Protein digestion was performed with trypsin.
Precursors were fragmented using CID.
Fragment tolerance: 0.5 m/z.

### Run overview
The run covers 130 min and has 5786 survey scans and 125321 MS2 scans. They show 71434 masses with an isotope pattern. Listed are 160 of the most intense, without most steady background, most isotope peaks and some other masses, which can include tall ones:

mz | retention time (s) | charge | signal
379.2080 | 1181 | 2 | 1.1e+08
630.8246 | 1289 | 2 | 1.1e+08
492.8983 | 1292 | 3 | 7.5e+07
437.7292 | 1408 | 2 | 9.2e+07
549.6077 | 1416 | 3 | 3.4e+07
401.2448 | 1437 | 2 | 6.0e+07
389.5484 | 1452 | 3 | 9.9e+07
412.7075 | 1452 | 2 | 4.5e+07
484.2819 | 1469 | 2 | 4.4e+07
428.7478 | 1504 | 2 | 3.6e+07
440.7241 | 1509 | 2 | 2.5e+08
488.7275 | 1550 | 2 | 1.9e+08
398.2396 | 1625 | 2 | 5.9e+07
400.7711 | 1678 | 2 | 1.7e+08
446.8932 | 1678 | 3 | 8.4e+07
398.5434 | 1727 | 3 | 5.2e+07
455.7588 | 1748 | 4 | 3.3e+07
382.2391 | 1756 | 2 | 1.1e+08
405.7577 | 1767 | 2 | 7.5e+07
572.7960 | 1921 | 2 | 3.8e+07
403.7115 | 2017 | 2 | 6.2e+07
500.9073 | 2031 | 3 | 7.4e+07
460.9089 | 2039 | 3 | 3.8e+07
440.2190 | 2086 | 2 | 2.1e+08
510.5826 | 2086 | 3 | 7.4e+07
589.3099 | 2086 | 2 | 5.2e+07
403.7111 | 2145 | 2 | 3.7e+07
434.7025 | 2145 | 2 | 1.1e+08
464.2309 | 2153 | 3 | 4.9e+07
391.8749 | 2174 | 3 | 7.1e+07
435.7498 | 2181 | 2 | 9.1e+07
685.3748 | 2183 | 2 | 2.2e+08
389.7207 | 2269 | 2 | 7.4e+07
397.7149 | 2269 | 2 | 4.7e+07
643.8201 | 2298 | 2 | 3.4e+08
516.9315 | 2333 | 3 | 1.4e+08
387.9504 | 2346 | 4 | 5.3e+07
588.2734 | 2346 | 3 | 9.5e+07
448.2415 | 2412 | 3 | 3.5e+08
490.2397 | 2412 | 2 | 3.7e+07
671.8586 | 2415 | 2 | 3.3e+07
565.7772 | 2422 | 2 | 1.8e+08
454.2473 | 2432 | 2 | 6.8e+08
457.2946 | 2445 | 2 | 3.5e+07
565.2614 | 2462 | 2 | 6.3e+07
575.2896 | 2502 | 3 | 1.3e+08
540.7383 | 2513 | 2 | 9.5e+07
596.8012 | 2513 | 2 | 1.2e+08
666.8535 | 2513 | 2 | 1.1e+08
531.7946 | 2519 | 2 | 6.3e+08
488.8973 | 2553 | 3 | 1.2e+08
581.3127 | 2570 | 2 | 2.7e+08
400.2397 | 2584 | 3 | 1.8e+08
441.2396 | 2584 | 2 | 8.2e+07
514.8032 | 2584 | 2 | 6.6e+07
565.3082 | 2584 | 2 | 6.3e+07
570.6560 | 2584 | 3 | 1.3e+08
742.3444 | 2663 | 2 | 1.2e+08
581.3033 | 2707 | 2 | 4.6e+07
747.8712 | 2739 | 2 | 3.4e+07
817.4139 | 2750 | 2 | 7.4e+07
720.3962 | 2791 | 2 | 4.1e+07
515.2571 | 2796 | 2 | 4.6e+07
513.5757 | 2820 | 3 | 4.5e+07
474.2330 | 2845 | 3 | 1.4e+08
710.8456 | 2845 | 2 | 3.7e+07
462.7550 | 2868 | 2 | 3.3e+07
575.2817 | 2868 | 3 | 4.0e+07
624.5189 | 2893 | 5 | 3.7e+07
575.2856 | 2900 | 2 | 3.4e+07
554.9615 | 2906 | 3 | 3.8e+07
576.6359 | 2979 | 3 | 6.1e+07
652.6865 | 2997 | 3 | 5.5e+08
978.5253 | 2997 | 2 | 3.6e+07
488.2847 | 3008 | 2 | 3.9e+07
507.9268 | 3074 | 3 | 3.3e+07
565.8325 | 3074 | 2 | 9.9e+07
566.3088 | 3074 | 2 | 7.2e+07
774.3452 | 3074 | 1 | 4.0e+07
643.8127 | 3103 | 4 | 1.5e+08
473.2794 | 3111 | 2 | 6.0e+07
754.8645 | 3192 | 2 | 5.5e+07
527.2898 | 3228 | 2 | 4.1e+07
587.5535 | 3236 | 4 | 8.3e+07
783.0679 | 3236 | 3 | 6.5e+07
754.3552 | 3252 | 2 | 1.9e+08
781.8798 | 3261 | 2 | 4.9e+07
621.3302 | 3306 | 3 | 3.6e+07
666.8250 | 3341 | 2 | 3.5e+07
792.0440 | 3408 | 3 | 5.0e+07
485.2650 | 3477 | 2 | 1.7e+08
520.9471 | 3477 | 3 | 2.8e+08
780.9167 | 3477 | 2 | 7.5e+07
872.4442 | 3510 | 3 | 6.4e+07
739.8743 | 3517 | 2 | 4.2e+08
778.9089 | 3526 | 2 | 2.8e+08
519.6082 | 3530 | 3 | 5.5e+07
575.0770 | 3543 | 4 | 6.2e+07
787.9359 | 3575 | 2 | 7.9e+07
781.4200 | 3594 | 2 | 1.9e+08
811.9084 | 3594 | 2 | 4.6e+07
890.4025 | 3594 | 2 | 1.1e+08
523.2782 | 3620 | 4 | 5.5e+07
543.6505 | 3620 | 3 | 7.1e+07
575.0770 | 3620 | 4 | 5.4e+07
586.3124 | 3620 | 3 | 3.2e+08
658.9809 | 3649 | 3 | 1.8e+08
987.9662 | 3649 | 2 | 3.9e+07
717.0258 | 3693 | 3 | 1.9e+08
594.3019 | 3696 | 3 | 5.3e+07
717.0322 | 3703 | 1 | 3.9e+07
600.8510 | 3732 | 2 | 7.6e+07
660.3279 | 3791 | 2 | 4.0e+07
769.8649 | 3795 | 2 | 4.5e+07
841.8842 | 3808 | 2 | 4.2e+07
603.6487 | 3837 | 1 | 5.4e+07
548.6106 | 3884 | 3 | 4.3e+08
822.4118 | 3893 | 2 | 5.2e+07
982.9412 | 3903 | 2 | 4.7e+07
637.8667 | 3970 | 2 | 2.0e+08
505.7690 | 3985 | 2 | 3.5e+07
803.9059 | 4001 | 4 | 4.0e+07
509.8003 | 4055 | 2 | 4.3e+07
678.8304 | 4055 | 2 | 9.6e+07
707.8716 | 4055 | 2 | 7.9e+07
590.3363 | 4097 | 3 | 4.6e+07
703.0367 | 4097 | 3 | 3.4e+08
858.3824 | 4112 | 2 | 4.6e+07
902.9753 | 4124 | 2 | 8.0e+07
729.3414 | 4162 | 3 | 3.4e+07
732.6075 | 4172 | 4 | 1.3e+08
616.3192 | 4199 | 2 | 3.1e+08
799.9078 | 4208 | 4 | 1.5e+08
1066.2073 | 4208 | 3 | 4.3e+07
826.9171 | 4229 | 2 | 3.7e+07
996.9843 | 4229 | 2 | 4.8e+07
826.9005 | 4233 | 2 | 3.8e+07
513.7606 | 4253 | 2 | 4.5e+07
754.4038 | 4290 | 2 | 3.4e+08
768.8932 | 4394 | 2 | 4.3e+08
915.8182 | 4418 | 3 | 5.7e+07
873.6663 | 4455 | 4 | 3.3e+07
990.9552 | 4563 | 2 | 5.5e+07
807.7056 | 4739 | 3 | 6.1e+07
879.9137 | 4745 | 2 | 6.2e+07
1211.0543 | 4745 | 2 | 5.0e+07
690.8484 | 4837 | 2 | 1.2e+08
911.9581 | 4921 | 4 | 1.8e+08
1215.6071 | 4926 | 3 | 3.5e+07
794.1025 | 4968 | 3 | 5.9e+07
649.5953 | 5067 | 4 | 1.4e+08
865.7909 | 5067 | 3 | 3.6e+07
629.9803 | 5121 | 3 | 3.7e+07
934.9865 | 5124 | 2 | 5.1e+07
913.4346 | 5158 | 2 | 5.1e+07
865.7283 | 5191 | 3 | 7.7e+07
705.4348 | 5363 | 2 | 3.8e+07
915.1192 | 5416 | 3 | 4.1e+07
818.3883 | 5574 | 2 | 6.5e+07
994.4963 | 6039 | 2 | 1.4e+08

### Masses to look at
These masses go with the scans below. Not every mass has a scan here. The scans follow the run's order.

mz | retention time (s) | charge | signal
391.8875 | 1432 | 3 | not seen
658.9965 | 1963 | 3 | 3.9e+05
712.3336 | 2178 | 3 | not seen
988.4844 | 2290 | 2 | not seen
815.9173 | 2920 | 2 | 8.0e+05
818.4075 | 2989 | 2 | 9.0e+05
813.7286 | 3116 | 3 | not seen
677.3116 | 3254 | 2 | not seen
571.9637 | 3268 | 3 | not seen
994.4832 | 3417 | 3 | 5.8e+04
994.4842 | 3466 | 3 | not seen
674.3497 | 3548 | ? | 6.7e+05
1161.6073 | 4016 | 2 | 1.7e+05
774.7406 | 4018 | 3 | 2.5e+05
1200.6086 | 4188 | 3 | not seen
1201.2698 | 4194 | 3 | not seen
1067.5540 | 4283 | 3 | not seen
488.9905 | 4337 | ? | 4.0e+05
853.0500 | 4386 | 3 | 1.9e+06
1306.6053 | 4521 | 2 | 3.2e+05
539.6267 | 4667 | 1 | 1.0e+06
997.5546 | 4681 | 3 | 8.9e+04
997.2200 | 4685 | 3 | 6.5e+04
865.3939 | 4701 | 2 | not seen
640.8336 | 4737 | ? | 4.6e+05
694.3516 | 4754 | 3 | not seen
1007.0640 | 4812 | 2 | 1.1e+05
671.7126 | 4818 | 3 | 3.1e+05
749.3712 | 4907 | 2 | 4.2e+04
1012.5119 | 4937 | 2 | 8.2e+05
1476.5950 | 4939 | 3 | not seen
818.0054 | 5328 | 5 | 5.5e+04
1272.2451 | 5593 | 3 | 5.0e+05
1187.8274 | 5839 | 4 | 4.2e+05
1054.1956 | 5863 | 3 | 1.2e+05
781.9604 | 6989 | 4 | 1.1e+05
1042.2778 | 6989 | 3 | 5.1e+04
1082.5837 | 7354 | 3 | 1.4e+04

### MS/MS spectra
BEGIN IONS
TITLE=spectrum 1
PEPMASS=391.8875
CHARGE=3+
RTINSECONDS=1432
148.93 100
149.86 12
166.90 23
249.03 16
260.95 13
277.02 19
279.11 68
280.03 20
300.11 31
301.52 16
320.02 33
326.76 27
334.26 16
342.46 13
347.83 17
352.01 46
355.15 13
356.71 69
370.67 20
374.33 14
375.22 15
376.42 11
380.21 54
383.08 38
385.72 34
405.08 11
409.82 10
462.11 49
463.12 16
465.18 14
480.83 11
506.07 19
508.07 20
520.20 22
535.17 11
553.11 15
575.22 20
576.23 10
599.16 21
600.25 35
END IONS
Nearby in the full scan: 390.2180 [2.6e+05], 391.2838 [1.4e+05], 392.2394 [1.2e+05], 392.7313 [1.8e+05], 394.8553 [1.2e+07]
Peak assignments:
375.22: y(3)
462.11: y(4)
575.22: y(5)
352.01: y(6)²⁺
409.82: y(7)²⁺
599.16: b(5)
300.11: b(5)²⁺
356.71: b(6)²⁺
385.72: precursor-H2O³⁺
463.12: y(4) isotope
576.23: y(5) isotope
Possible peptides:
1. KVQDQLSEVK 95%

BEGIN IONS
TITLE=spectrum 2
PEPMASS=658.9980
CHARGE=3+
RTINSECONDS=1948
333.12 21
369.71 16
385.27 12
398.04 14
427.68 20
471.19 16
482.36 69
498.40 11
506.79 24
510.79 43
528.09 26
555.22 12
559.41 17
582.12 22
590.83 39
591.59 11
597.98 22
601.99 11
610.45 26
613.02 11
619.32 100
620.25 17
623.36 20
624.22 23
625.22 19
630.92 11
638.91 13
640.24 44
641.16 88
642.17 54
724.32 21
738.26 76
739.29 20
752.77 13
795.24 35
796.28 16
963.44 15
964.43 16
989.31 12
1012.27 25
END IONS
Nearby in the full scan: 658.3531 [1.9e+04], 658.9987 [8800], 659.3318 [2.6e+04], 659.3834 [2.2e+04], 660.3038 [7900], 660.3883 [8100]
Peak assignments:
471.19: y(5)
528.09: y(6)
641.16: y(7)
738.26: y(8)
369.71: y(8)²⁺
795.24: y(9)
398.04: y(9)²⁺
963.44: y(11)
482.36: y(11)²⁺
510.79: y(12)²⁺
623.36: y(15)²⁺
601.99: y(20)³⁺
1012.27: b(11)
506.79: b(11)²⁺
555.22: b(12)²⁺
590.83: b(13)²⁺
619.32: b(14)²⁺
724.32: b(16)²⁺
752.77: b(17)²⁺
624.22: y(7)-NH3
739.29: y(8) isotope
796.28: y(9) isotope
Possible peptides:
1. NGDRGETGPAGPAGPIGPAGAR 90%

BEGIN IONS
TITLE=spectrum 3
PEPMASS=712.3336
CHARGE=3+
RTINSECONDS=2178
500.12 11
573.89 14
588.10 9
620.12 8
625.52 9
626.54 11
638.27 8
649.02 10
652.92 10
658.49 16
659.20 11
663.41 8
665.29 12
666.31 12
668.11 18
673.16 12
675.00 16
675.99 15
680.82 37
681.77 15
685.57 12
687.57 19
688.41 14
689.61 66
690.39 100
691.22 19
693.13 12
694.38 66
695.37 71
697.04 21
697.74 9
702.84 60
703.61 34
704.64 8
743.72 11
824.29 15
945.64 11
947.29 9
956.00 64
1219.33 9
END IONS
Peak assignments:
687.57: y(15)²⁺
694.38: b(15)²⁺
573.89: y(12)²⁺ or b(12)²⁺
659.20: y(14)²⁺ or b(14)²⁺
Possible peptides:
1. SEENMP(ox)GGGLSAGLASANSNVR at M+1 30%
2. SEENM(ox)PGGGLSAGLASANSNVR at M+1 10%
Positional isomers that this scan does not fully resolve.

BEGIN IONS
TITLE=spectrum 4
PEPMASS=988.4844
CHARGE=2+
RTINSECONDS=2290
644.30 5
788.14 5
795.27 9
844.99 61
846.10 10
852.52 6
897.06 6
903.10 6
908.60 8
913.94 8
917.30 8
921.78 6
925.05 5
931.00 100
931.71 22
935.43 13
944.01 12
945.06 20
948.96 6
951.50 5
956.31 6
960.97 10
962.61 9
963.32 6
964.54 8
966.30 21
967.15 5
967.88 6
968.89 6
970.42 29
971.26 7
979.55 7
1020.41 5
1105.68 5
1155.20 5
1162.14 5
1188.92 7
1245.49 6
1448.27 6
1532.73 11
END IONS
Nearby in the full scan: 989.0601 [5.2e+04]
Peak assignments:
795.27: y(9)
963.32: y(11)
1020.41: y(12)
1245.49: y(15)
1532.73: y(18)
844.99: y(19)²⁺
931.00: y(21)²⁺
788.14: b(8)
956.31: b(10)
979.55: precursor-H2O²⁺
Possible peptides:
1. N(deam)GDRGETGPAGPAGPIGPAGAR 40%

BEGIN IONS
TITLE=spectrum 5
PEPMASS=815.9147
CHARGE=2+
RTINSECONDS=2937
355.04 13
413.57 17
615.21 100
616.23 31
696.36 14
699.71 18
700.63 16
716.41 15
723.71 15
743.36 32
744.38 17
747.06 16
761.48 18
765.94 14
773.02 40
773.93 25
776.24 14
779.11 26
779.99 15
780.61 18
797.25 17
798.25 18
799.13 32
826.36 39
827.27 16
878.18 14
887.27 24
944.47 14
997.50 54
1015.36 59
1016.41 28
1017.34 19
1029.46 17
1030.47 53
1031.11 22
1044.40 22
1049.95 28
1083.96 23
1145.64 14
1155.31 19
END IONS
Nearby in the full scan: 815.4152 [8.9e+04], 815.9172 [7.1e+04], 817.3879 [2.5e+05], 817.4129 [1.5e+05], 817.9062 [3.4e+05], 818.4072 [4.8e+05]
Peak assignments: no assignments
Possible peptides: unassigned

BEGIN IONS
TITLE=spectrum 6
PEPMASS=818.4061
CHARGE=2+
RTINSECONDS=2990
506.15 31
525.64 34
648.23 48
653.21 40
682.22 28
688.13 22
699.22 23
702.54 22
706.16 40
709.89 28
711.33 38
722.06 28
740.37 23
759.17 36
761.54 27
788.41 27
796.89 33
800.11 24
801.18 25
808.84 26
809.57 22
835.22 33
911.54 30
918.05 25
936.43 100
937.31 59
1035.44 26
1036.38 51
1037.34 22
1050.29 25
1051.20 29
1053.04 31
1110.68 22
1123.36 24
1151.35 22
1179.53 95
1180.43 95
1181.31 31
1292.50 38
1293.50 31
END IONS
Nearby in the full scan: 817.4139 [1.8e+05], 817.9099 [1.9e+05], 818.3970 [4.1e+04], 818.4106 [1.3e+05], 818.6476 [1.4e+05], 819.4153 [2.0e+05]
Peak assignments:
506.15: y(4)
706.16: y(6)
835.22: y(7)
936.43: y(8)
1035.44: y(9)
1179.53: y(11)
1292.50: y(12)
711.33: y(13)²⁺
699.22: b(7)
800.11: b(8)
688.13: y(6)-H2O
682.22: b(7)-NH3
808.84: precursor-H2O²⁺
937.31: y(8) isotope
1293.50: y(12) isotope
Possible peptides:
1. VNQ(deam)IGSVTESLQAC(cam)K at M+1 50%

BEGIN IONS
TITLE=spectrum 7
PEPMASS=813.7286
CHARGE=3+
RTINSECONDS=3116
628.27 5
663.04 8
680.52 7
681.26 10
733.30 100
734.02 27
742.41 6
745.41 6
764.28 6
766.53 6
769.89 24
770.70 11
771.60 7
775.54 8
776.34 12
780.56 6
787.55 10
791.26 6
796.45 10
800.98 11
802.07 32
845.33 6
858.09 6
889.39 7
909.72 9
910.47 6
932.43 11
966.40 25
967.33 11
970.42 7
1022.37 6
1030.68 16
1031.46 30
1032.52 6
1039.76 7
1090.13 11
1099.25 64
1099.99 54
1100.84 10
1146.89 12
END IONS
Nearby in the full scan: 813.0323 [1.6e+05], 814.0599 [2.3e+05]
Peak assignments:
776.34: y(7)
889.39: y(8)
681.26: y(12)²⁺
745.41: y(13)²⁺
845.33: y(15)²⁺
966.40: y(17)²⁺
1031.46: y(18)²⁺
1099.25: y(19)²⁺
1146.89: b(20)²⁺
733.30: y(19)³⁺ or b(6)-NH3
932.43: b(16)²⁺ or b(8)-H2O
Possible peptides:
1. IQHELEEAEERADIAESQVN(deam)K 30%
2. LQHELEEAEERADIAESQVN(deam)K 30%
3. IQHELEEAEERADIAESQ(deam)VNK 30%

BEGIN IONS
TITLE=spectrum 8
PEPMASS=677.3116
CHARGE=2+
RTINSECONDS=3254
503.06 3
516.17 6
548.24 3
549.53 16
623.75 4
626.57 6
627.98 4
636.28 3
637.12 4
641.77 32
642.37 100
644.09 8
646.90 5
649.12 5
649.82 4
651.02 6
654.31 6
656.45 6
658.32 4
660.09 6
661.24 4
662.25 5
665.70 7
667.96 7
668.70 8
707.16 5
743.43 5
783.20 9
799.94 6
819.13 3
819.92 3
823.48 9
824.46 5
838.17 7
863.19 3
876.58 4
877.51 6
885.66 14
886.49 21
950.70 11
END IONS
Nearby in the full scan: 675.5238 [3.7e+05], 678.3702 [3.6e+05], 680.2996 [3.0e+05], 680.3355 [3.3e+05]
Peak assignments:
707.16: y(7)
838.17: y(8)
516.17: b(5)
863.19: b(8)
Possible peptides:
1. SMIALMDTDGSGR 90%

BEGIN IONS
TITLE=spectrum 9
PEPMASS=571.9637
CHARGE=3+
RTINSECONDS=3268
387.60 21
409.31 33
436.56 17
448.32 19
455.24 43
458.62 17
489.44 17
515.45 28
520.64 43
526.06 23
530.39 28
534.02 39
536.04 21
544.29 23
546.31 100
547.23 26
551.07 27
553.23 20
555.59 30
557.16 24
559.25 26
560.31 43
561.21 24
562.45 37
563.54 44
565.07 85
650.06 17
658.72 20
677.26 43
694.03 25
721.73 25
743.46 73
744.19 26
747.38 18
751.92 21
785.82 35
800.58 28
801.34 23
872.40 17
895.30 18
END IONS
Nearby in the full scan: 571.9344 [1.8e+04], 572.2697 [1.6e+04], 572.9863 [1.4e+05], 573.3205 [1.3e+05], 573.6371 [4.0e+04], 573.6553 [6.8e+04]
Peak assignments: no assignments
Possible peptides: unknown

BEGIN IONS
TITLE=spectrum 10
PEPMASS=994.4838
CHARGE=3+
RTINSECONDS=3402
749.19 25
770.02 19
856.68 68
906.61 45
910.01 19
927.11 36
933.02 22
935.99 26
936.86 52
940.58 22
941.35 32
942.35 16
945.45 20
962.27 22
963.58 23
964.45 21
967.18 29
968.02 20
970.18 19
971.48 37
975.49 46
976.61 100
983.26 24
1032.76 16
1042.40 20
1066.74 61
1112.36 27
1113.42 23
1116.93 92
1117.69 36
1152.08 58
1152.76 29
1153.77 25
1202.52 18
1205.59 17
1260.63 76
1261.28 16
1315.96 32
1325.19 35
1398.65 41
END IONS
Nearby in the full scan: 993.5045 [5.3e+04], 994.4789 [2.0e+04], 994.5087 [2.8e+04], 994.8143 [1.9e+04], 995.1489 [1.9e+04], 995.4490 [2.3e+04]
Peak assignments:
856.68: y(17)²⁺
941.35: y(19)²⁺
1066.74: y(21)²⁺
1116.93: y(22)²⁺
1152.76: y(23)²⁺
1260.63: y(25)²⁺
1325.19: y(26)²⁺
1398.65: y(27)²⁺
749.19: b(7)
983.26: b(19)²⁺
770.02: b(15)-H2O²⁺
Possible peptides:
1. ANFEDTATYSAVATNSHGQVSTN(deam)AAVVVR 70%
2. ANFEDTATYSAVATNSHGQ(deam)VSTNAAVVVR 5%
Positional isomers that this scan does not fully resolve.

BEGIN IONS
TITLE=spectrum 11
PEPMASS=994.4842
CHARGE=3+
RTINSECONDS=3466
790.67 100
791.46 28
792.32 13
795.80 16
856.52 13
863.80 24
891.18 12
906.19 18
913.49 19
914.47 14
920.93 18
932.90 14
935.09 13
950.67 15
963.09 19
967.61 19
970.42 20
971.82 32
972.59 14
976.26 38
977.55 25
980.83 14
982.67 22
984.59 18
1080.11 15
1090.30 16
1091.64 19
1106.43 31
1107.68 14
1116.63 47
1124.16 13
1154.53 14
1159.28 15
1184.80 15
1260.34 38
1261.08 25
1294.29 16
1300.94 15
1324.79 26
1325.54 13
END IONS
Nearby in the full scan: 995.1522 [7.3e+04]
Peak assignments: no assignments
Possible peptides: unassigned

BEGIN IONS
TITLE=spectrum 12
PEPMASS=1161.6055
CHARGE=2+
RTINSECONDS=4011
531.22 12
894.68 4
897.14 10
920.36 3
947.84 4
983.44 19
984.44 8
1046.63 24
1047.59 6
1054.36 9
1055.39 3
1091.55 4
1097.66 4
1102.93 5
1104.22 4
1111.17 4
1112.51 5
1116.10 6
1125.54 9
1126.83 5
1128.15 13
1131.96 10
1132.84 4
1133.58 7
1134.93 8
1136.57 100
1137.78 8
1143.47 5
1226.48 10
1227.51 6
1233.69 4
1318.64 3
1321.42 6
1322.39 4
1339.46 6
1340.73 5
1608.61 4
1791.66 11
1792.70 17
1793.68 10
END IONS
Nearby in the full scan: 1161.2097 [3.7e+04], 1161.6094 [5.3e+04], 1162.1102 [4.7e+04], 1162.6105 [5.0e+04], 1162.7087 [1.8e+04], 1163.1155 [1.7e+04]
Peak assignments:
531.22: y(5)
983.44: y(9)
1054.36: y(10)
1125.54: y(11)
1226.48: y(12)
1608.61: y(16)
1792.70: y(18)
897.14: y(18)²⁺
1046.63: y(21)²⁺
1339.46: b(14)
1791.66: b(18)
1321.42: b(14)-H2O
984.44: y(9) isotope
1055.39: y(10) isotope
1227.51: y(12) isotope
1322.39: b(14)-H2O isotope
1793.68: y(18) isotope
Possible peptides:
1. ETPTTPSPEGVTAAPLEIPISSK 90%

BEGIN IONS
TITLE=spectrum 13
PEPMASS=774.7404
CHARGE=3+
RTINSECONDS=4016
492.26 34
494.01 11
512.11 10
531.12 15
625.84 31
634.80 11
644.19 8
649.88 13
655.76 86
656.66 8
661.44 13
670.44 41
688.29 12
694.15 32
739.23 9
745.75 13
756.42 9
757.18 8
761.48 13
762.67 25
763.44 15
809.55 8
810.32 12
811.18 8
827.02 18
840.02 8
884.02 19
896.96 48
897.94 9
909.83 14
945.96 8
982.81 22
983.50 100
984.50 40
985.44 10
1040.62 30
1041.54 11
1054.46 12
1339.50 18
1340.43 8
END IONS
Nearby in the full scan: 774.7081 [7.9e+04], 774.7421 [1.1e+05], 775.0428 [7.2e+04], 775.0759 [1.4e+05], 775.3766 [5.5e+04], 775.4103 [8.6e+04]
Same neutral mass as scan 12, at another charge and at about the same time. Shared peaks include that scan's b(14), y(5), y(9), y(10) and y(18)²⁺.
Peak assignments:
531.12: y(5)
644.19: y(6)
983.50: y(9)
492.26: y(9)²⁺
1054.46: y(10)
756.42: y(15)²⁺
896.96: y(18)²⁺
634.80: b(13)²⁺
1339.50: b(14)
670.44: b(14)²⁺
512.11: b(5)-H2O
625.84: b(13)-H2O²⁺
661.44: b(14)-H2O²⁺
984.50: y(9) isotope
1340.43: b(14) isotope
Possible peptides:
1. ETPTTPSPEGVTAAPLEIPISSK 90%

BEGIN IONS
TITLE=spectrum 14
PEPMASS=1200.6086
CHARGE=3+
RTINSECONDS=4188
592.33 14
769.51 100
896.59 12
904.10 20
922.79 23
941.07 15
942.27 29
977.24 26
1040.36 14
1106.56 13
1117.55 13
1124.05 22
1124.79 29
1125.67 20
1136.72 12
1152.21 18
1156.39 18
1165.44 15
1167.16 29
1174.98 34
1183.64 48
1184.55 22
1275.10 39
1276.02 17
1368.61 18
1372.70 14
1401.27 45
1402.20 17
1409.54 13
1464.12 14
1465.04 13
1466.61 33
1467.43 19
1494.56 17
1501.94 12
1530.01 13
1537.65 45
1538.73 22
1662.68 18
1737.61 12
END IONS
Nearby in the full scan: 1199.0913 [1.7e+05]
Peak assignments:
1183.64: y(11)
592.33: y(11)²⁺
1537.65: y(14)
769.51: y(14)²⁺
1737.61: y(16)
1372.70: y(26)²⁺
1401.27: y(27)²⁺
1494.56: y(29)²⁺
1530.01: y(30)²⁺
1466.61: b(16)
1662.68: b(18)
922.79: b(20)-H2O²⁺
1184.55: y(11) isotope
1467.43: b(16) isotope
1538.73: y(14) isotope
Possible peptides:
1. VSAVNAAGEGPPGETEPVTVAEPQEPPTVELDVSVK 90%

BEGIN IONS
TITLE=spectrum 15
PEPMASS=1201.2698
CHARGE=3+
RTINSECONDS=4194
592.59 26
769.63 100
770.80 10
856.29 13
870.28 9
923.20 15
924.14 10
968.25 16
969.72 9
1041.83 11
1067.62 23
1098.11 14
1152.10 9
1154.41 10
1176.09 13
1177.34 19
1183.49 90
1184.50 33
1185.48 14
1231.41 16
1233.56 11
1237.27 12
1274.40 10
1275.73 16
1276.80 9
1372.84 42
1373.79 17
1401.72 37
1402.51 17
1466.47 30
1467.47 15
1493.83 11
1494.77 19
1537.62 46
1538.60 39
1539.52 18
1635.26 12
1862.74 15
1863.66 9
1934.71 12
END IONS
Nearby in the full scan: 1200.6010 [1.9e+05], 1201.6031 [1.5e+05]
Peak assignments:
1183.49: y(11)
592.59: y(11)²⁺
1537.62: y(14)
769.63: y(14)²⁺
969.72: y(18)²⁺
1067.62: y(20)²⁺
1275.73: y(24)²⁺
1372.84: y(26)²⁺
1237.27: b(14)
1934.71: b(21)
968.25: b(21)²⁺
1635.26: b(33)²⁺
870.28: y(8)-H2O
1184.50: y(11) isotope
1538.60: y(14) isotope
Possible peptides:
1. VSAVN(deam)AAGEGPPGETEPVTVAEPQEPPTVELDVSVK at M+1 65%
2. VSAVNAAGEGPPGETEPVTVAEPQ(deam)EPPTVELDVSVK at M+1 20%

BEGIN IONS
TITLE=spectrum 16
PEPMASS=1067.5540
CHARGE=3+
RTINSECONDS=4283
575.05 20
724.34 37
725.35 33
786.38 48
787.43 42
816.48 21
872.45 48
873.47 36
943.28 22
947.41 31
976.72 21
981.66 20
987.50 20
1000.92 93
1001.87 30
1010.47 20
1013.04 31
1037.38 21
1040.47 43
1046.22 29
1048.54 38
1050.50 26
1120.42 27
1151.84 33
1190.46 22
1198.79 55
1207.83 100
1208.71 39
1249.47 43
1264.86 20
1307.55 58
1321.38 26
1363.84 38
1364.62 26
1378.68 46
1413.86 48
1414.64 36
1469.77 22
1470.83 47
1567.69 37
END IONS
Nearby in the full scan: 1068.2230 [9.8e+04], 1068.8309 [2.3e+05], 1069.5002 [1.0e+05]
Peak assignments:
987.50: y(9)
1190.46: y(23)²⁺
943.28: b(19)²⁺
1207.83: b(24)²⁺
1264.86: b(25)²⁺
1321.38: b(26)²⁺
1378.68: b(27)²⁺
1470.83: b(29)²⁺
1198.79: b(24)-H2O²⁺ or a(12)
Possible peptides:
1. RTVPPAVTGVTFLSGGQSEEEASINLN(deam)AINK 50%
2. RTVPPAVTGVTFLSGGQSEEEASIN(deam)LNAINK 20%
3. RTVPPAVTGVTFLSGGQSEEEASINLNAIN(deam)K 5%
Positional isomers that this scan does not fully resolve.

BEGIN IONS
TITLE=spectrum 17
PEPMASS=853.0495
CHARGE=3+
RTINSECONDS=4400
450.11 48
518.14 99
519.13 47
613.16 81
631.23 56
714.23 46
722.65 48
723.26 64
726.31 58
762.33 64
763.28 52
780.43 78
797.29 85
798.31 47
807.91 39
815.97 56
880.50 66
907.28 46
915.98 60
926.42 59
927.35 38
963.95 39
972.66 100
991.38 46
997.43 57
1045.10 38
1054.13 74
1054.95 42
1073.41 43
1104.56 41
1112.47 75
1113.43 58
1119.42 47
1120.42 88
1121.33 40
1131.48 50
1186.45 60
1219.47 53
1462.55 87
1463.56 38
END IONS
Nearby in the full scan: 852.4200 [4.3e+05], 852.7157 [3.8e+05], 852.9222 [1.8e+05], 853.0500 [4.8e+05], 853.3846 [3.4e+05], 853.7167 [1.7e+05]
Peak assignments:
450.11: y(4)
613.16: y(5)
726.31: y(6)
797.29: y(7)
926.42: y(8)
997.43: y(9)
1112.47: y(10)
1131.48: b(10)
723.26: b(13)²⁺
780.43: b(14)²⁺
815.97: b(15)²⁺
880.50: b(16)²⁺
915.98: b(17)²⁺
972.66: b(18)²⁺
1054.13: b(19)²⁺
1104.56: b(20)²⁺
798.31: y(7) isotope
927.35: y(8) isotope
1113.43: y(10) isotope
Possible peptides:
1. GSVHDFPEFDANQDAEALYTAMK at M+1 90%

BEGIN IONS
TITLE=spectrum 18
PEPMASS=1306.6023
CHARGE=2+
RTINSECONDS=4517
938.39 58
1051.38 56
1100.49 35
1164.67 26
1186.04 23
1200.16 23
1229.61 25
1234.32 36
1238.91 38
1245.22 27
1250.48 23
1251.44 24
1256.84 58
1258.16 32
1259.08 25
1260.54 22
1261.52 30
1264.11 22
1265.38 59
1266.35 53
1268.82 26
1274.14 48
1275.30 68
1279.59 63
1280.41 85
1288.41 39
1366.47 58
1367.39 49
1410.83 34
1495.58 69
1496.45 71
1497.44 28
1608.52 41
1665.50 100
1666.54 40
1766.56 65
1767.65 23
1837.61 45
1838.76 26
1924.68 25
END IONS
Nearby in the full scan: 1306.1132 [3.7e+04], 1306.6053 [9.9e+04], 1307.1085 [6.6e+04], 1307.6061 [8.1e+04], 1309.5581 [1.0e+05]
Peak assignments:
938.39: y(9)
1051.38: y(10)
1164.67: y(11)
1279.59: y(12)
1366.47: y(13)
1495.58: y(14)
1608.52: y(15)
1665.50: y(16)
1766.56: y(17)
1837.61: y(18)
1924.68: y(19)
1186.04: y(23)²⁺
1250.48: y(24)²⁺
1261.52: y(12)-H2O
1367.39: y(13) isotope
1496.45: y(14) isotope
1666.54: y(16) isotope
1767.65: y(17) isotope
1838.76: y(18) isotope
Possible peptides:
1. LEC(cam)IATSATGLESDILC(cam)DSVEGGSK 99%

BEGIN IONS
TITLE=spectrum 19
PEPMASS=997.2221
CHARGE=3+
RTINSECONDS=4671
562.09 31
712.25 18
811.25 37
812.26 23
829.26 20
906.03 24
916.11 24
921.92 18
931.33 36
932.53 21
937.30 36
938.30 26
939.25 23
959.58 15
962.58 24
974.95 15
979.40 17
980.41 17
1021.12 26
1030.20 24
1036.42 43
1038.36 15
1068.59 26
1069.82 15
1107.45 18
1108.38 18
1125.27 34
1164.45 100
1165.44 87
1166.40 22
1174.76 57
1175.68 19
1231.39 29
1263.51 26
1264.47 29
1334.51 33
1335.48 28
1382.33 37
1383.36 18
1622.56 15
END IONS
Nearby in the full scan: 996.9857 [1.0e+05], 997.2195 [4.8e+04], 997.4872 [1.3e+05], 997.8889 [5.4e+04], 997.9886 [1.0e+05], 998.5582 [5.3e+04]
Peak assignments:
931.33: y(9)
962.58: y(18)²⁺
1068.59: y(20)²⁺
1125.27: y(21)²⁺
1174.76: y(22)²⁺
1231.39: y(23)²⁺
1382.33: y(26)²⁺
921.92: y(26)³⁺
959.58: y(27)³⁺
979.40: b(18)²⁺
1030.20: b(19)²⁺
1021.12: b(19)-H2O²⁺
906.03: b(17)²⁺ or b(26)³⁺
932.53: y(9) isotope
Possible peptides:
1. LLGNMIVIVLGHHLGKDFTPAAQAAFQK 90%

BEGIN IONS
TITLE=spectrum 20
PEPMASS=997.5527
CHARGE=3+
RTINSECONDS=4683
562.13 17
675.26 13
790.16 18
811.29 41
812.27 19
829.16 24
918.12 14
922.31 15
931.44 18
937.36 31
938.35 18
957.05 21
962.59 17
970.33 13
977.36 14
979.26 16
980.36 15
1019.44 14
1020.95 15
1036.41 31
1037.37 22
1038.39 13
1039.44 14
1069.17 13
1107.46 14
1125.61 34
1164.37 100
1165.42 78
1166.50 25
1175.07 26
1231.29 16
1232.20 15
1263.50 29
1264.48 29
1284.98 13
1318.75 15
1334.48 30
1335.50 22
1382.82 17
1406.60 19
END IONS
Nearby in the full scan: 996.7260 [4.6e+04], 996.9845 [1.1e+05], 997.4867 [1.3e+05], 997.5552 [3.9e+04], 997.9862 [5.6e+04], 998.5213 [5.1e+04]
Peak assignments:
931.44: y(9)
962.59: y(18)²⁺
1019.44: y(19)²⁺
1125.61: y(21)²⁺
1175.07: y(22)²⁺
1231.29: y(23)²⁺
1284.98: b(25)²⁺
675.26: y(6)-NH3
Possible peptides:
1. LLGNMIVIVLGHHLGKDFTPAAQAAFQK at M+1 20%
2. LLGN(deam)MIVIVLGHHLGKDFTPAAQAAFQK 5%
3. LLGNMIVIVLGHHLGKDFTPAAQ(deam)AAFQK 5%
4. LLGNMIVIVLGHHLGKDFTPAAQAAFQ(deam)K 5%

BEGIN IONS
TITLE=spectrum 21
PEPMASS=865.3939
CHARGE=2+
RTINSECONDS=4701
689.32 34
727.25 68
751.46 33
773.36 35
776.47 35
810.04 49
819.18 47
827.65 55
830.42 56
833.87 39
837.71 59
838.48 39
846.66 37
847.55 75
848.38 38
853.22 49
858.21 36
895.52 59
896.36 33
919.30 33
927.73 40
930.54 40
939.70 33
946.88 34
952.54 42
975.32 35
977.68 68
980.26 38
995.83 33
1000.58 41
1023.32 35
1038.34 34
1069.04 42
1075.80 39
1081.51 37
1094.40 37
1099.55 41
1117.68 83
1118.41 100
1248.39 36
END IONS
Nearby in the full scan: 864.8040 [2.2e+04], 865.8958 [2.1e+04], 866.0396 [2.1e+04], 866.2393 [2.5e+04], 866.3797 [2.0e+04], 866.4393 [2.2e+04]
Peak assignments:
727.25: y(7)
858.21: y(8)
1099.55: y(10)
1117.68: b(11)
Possible peptides:
1. VADECIQIMGGMGFMK 55%

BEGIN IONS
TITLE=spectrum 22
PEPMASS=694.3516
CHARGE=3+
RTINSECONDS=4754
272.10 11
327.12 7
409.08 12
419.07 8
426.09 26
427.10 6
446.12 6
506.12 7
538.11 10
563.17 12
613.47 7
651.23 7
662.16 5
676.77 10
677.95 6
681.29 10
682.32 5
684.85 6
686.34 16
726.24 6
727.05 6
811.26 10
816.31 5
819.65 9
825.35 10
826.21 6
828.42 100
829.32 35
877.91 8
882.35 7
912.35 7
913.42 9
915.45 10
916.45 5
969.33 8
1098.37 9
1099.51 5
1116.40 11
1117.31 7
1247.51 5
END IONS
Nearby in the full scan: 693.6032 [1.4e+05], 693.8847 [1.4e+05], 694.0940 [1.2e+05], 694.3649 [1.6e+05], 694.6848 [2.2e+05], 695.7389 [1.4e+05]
Peak assignments:
409.08: y(3)
538.11: y(4)
651.23: y(5)
811.26: y(6)
912.35: y(7)
828.42: y(14)²⁺
877.91: y(15)²⁺
913.42: y(16)²⁺
327.12: b(4)
426.09: b(5)
681.29: b(8)
427.10: b(5) isotope
682.32: b(8) isotope
Possible peptides:
1. AAIAVPSAPYDITC(cam)LESFR 99%

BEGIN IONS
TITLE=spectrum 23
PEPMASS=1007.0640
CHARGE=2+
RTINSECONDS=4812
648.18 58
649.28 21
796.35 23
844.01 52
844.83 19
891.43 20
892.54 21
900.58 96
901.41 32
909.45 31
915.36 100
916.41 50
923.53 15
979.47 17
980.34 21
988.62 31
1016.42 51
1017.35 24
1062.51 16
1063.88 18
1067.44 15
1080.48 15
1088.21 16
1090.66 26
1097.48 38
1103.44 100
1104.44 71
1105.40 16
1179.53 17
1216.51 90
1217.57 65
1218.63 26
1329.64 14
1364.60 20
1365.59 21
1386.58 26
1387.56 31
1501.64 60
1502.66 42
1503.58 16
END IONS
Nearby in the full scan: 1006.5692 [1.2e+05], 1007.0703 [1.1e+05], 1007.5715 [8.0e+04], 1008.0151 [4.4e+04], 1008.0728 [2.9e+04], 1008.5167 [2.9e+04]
Peak assignments:
648.18: y(5)
915.36: y(8)
1016.42: y(9)
1103.44: y(10)
1216.51: y(11)
1329.64: y(12)
1386.58: y(13)
1501.64: y(14)
844.01: y(16)²⁺
900.58: y(17)²⁺
796.35: b(8)
909.45: b(9)
1097.48: b(11)
1364.60: b(14)
891.43: b(9)-H2O
979.47: b(10)-NH3
1080.48: b(11)-NH3
649.28: y(5) isotope
916.41: y(8) isotope
1017.35: y(9) isotope
1104.44: y(10) isotope
1217.57: y(11) isotope
1365.59: b(14) isotope
1502.66: y(14) isotope
Possible peptides:
1. LVIGQN(deam)GILSTPAVSC(cam)IIR at M+1 90%

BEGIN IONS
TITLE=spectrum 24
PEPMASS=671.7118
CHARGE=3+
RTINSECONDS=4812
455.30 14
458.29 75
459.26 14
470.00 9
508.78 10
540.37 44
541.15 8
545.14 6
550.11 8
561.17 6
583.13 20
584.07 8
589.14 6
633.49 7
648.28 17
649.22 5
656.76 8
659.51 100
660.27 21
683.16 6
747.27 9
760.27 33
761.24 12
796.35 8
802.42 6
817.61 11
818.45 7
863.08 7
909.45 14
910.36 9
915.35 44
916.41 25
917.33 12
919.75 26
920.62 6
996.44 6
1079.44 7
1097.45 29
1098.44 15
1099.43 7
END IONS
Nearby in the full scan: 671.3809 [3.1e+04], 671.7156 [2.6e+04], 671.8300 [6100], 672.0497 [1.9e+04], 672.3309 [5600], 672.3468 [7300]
Peak assignments:
561.17: y(4)
648.28: y(5)
747.27: y(6)
915.35: y(8)
458.29: y(8)²⁺
508.78: y(9)²⁺
683.16: b(7)
796.35: b(8)
909.45: b(9)
455.30: b(9)²⁺
996.44: b(10)
1097.45: b(11)
863.08: b(17)²⁺
919.75: b(18)²⁺
1079.44: b(11)-H2O
540.37: b(11)-H2O²⁺
649.22: y(5) isotope
910.36: b(9) isotope
916.41: y(8) isotope
1098.44: b(11) isotope
Possible peptides:
1. LVIGQN(deam)GILSTPAVSC(cam)IIR at M+1 80%

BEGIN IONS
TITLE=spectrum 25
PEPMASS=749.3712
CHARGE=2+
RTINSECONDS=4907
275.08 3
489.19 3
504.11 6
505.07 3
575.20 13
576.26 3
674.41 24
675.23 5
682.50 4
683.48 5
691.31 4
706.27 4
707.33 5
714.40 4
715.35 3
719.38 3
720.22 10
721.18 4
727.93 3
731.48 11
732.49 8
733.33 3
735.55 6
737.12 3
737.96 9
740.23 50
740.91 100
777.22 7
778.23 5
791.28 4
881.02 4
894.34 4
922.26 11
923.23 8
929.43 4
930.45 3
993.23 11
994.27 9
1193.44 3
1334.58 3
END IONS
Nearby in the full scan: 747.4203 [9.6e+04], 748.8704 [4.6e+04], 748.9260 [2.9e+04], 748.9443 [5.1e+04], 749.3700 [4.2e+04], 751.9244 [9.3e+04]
Peak assignments:
720.22: y(6)
922.26: y(8)
993.23: y(9)
504.11: b(4)
575.20: b(5)
777.22: b(7)
740.23: precursor-H2O²⁺
576.26: b(5) isotope
721.18: y(6) isotope
778.23: b(7) isotope
923.23: y(8) isotope
Possible peptides:
1. FVQEASDM(ox)ALELK at M+1 30%

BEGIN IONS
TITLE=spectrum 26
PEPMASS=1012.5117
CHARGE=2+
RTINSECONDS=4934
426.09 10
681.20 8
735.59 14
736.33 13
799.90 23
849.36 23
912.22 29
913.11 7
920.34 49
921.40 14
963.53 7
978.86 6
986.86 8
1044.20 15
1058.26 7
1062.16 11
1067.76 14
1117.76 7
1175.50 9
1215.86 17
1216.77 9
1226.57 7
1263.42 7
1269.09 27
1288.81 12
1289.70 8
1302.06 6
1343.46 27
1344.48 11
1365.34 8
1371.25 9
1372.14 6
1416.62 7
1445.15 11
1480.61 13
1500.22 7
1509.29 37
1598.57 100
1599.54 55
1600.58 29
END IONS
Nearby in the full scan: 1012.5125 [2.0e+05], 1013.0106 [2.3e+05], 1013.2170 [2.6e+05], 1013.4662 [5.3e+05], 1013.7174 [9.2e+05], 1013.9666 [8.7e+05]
Peak assignments:
1343.46: y(11)
1598.57: y(14)
799.90: y(14)²⁺
849.36: y(15)²⁺
426.09: b(5)
681.20: b(8)
736.33: y(6)-H2O
1344.48: y(11) isotope
1599.54: y(14) isotope
Possible peptides:
1. AAIAVPSAPYDITCLESFR 50%

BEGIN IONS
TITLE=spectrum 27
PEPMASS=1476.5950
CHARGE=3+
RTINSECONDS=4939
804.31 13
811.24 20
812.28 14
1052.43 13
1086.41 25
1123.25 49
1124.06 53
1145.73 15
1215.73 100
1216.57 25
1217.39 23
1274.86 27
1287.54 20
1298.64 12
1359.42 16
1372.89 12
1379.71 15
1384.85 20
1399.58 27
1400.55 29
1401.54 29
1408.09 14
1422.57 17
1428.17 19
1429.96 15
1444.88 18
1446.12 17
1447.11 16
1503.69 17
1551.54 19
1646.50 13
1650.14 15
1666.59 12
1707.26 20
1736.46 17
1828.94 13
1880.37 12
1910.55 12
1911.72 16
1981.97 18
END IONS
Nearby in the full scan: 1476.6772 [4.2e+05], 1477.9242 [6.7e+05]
Peak assignments:
804.31: y(14)²⁺
1052.43: y(18)²⁺
1145.73: y(19)²⁺
1274.86: y(22)²⁺
1503.69: y(26)²⁺
1650.14: y(28)²⁺
1707.26: y(29)²⁺
1384.85: y(35)³⁺
1422.57: b(11)
1287.54: y(11)-NH3
1379.71: y(24)-H2O²⁺
Possible peptides:
1. LYSEDYDEDYEDDLDSGNWMDSYDSTSNDVHMYLPTK 90%

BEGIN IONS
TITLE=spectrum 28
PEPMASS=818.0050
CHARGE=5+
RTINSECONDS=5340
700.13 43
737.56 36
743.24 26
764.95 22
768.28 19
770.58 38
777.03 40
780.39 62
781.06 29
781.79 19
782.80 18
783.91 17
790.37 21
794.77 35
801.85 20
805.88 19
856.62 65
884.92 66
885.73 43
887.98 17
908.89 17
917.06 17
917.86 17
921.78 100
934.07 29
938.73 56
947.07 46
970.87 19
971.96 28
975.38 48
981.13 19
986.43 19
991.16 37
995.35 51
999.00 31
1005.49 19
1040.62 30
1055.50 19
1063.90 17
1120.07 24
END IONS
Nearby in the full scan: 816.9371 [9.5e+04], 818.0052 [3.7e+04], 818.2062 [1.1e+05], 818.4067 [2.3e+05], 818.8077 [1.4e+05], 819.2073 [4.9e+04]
Peak assignments:
768.28: y(7)
743.24: y(20)³⁺
981.13: b(18)²⁺
700.13: b(19)³⁺
887.98: b(24)³⁺
971.96: b(18)-H2O²⁺
995.35: y(18)²⁺ or y(9)
1040.62: y(29)³⁺ or b(19)-H2O²⁺
Possible peptides:
1. GMNTFLFRPHC(cam)GEAGALTHLMTAFMIADNISHGLNLK 90%

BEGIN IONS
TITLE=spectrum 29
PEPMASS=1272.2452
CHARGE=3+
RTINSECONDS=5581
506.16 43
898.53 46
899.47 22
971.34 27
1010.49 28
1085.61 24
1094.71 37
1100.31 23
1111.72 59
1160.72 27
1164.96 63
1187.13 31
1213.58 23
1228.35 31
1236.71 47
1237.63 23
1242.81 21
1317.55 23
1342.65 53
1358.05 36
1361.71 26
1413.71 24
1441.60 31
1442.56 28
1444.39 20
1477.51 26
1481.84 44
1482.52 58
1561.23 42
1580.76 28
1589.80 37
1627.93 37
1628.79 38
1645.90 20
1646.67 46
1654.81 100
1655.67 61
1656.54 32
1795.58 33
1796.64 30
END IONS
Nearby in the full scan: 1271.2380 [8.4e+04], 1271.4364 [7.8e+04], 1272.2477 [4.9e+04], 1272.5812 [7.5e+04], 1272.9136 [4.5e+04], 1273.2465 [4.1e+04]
Peak assignments:
506.16: y(4)
971.34: y(8)
1100.31: y(9)
1213.58: y(10)
1342.65: y(11)
1441.60: y(12)
1627.93: y(14)
1795.58: y(16)
898.53: y(16)²⁺
1010.49: b(18)²⁺
1094.71: b(20)²⁺
1358.05: b(25)²⁺
1561.23: b(28)²⁺
1589.80: b(29)²⁺
1085.61: b(20)-H2O²⁺
1413.71: b(26)-H2O²⁺
1580.76: b(29)-H2O²⁺
1796.64: y(16) isotope
Possible peptides:
1. GSDWLGDQ(deam)DAIHYMTEQAPASVVELENYGMPFSR 40%
2. GSDWLGDQDAIHYMTEQAPASVVELENYGMPFSR at M+1 25%
3. GSDWLGDQDAIHYMTEQ(deam)APASVVELENYGMPFSR 15%

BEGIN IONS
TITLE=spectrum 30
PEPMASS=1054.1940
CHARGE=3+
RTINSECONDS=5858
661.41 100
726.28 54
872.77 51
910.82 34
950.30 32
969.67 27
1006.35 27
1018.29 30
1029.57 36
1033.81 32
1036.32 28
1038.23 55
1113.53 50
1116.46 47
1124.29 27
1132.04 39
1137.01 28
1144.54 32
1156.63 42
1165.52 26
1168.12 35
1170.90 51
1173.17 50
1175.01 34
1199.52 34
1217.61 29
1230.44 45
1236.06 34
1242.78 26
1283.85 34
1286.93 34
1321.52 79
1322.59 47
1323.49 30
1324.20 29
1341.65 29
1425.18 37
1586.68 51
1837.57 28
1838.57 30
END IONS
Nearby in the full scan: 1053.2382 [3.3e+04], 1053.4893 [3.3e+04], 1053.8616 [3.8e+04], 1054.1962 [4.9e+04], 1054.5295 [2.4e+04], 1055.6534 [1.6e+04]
Peak assignments: no assignments
Possible peptides: no peptide assigned

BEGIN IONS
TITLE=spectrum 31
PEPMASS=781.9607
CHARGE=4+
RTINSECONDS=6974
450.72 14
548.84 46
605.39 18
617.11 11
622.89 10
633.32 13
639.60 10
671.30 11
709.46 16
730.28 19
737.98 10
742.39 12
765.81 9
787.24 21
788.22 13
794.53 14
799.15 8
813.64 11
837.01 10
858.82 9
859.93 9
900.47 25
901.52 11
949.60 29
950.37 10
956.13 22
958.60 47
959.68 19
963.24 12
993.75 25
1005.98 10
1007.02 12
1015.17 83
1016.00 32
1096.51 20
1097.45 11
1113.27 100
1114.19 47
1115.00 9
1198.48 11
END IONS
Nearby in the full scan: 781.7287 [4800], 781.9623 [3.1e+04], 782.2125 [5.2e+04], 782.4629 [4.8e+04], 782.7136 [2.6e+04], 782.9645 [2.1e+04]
Peak assignments:
617.11: y(5)
730.28: y(6)
787.24: y(7)
900.47: y(8)
450.72: y(8)²⁺
1096.51: y(10)
548.84: y(10)²⁺
605.39: y(11)²⁺
622.89: b(10)²⁺
737.98: b(12)²⁺
794.53: b(13)²⁺
858.82: b(14)²⁺
958.60: b(16)²⁺
1015.17: b(17)²⁺
709.46: b(18)³⁺
1113.27: b(19)²⁺
1198.48: b(21)²⁺
837.01: b(22)³⁺
993.75: b(26)³⁺
949.60: b(16)-H2O²⁺
1005.98: b(17)-H2O²⁺
788.22: y(7) isotope
901.52: y(8) isotope
1097.45: y(10) isotope
Possible peptides:
1. LRALDFTQWLMVLKISLPVIGLDELLK 99%

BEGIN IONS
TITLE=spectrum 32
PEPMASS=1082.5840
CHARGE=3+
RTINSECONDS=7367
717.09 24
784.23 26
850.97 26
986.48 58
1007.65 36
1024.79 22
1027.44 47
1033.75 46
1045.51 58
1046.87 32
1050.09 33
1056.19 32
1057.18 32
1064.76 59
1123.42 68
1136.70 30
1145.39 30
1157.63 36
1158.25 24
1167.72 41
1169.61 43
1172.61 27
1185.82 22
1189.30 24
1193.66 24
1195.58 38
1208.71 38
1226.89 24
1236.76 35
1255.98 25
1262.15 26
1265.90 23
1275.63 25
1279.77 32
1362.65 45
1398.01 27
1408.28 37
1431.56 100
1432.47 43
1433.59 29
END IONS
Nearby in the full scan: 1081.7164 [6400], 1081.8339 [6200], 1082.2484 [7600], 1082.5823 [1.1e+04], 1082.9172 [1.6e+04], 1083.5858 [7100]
Peak assignments:
1431.56: y(12)
1050.09: y(19)²⁺
1123.42: y(20)²⁺
850.97: b(19)²⁺
1432.47: y(12) isotope
Possible peptides:
1. GSGIALSGGVSLFGLSALLLPGNFESYLMFVK at M+1 50%
2. LFKQAELWIPNQGKHSSAGEPPLALGLSTR 5%
More than one peptide fits the precursor and some of the fragments.

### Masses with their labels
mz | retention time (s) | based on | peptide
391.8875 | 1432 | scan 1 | KVQDQLSEVK
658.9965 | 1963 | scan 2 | NGDRGETGPAGPAGPIGPAGAR
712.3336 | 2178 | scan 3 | SEENMP(ox)GGGLSAGLASANSNVR at M+1 (only a guess)
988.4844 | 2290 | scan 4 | N(deam)GDRGETGPAGPAGPIGPAGAR (only a guess)
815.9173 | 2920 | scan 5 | unassigned
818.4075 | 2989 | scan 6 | VNQ(deam)IGSVTESLQAC(cam)K at M+1 (uncertain)
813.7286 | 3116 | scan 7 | IQHELEEAEERADIAESQVN(deam)K (site uncertain)
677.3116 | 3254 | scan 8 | SMIALMDTDGSGR
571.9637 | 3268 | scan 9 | unassigned
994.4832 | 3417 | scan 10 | ANFEDTATYSAVATNSHGQVSTN(deam)AAVVVR (uncertain)
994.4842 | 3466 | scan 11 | unassigned
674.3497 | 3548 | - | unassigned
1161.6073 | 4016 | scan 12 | ETPTTPSPEGVTAAPLEIPISSK
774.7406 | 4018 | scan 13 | ETPTTPSPEGVTAAPLEIPISSK
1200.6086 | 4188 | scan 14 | VSAVNAAGEGPPGETEPVTVAEPQEPPTVELDVSVK
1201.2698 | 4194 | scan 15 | VSAVN(deam)AAGEGPPGETEPVTVAEPQEPPTVELDVSVK at M+1 (uncertain)
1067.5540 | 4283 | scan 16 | RTVPPAVTGVTFLSGGQSEEEASINLN(deam)AINK (uncertain)
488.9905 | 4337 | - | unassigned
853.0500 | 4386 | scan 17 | GSVHDFPEFDANQDAEALYTAMK at M+1
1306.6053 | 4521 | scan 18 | LEC(cam)IATSATGLESDILC(cam)DSVEGGSK
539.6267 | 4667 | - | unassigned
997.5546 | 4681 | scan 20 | LLGNMIVIVLGHHLGKDFTPAAQAAFQK at M+1 (only a guess)
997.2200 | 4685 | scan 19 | LLGNMIVIVLGHHLGKDFTPAAQAAFQK
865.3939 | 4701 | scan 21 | VADECIQIMGGMGFMK (uncertain)
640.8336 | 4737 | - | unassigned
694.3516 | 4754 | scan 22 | AAIAVPSAPYDITC(cam)LESFR
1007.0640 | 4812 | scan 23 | LVIGQN(deam)GILSTPAVSC(cam)IIR at M+1
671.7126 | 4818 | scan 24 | LVIGQN(deam)GILSTPAVSC(cam)IIR at M+1 (uncertain)
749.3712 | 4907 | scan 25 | FVQEASDM(ox)ALELK at M+1 (only a guess)
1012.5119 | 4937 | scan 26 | AAIAVPSAPYDITCLESFR (only a guess)
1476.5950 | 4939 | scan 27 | LYSEDYDEDYEDDLDSGNWMDSYDSTSNDVHMYLPTK
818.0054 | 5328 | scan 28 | GMNTFLFRPHC(cam)GEAGALTHLMTAFMIADNISHGLNLK
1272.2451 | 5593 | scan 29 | GSDWLGDQ(deam)DAIHYMTEQAPASVVELENYGMPFSR (only a guess)
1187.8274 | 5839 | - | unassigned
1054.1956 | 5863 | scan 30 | unassigned
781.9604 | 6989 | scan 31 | LRALDFTQWLMVLKISLPVIGLDELLK
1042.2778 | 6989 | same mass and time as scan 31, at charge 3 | LRALDFTQWLMVLKISLPVIGLDELLK
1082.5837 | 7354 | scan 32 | GSGIALSGGVSLFGLSALLLPGNFESYLMFVK at M+1 (uncertain)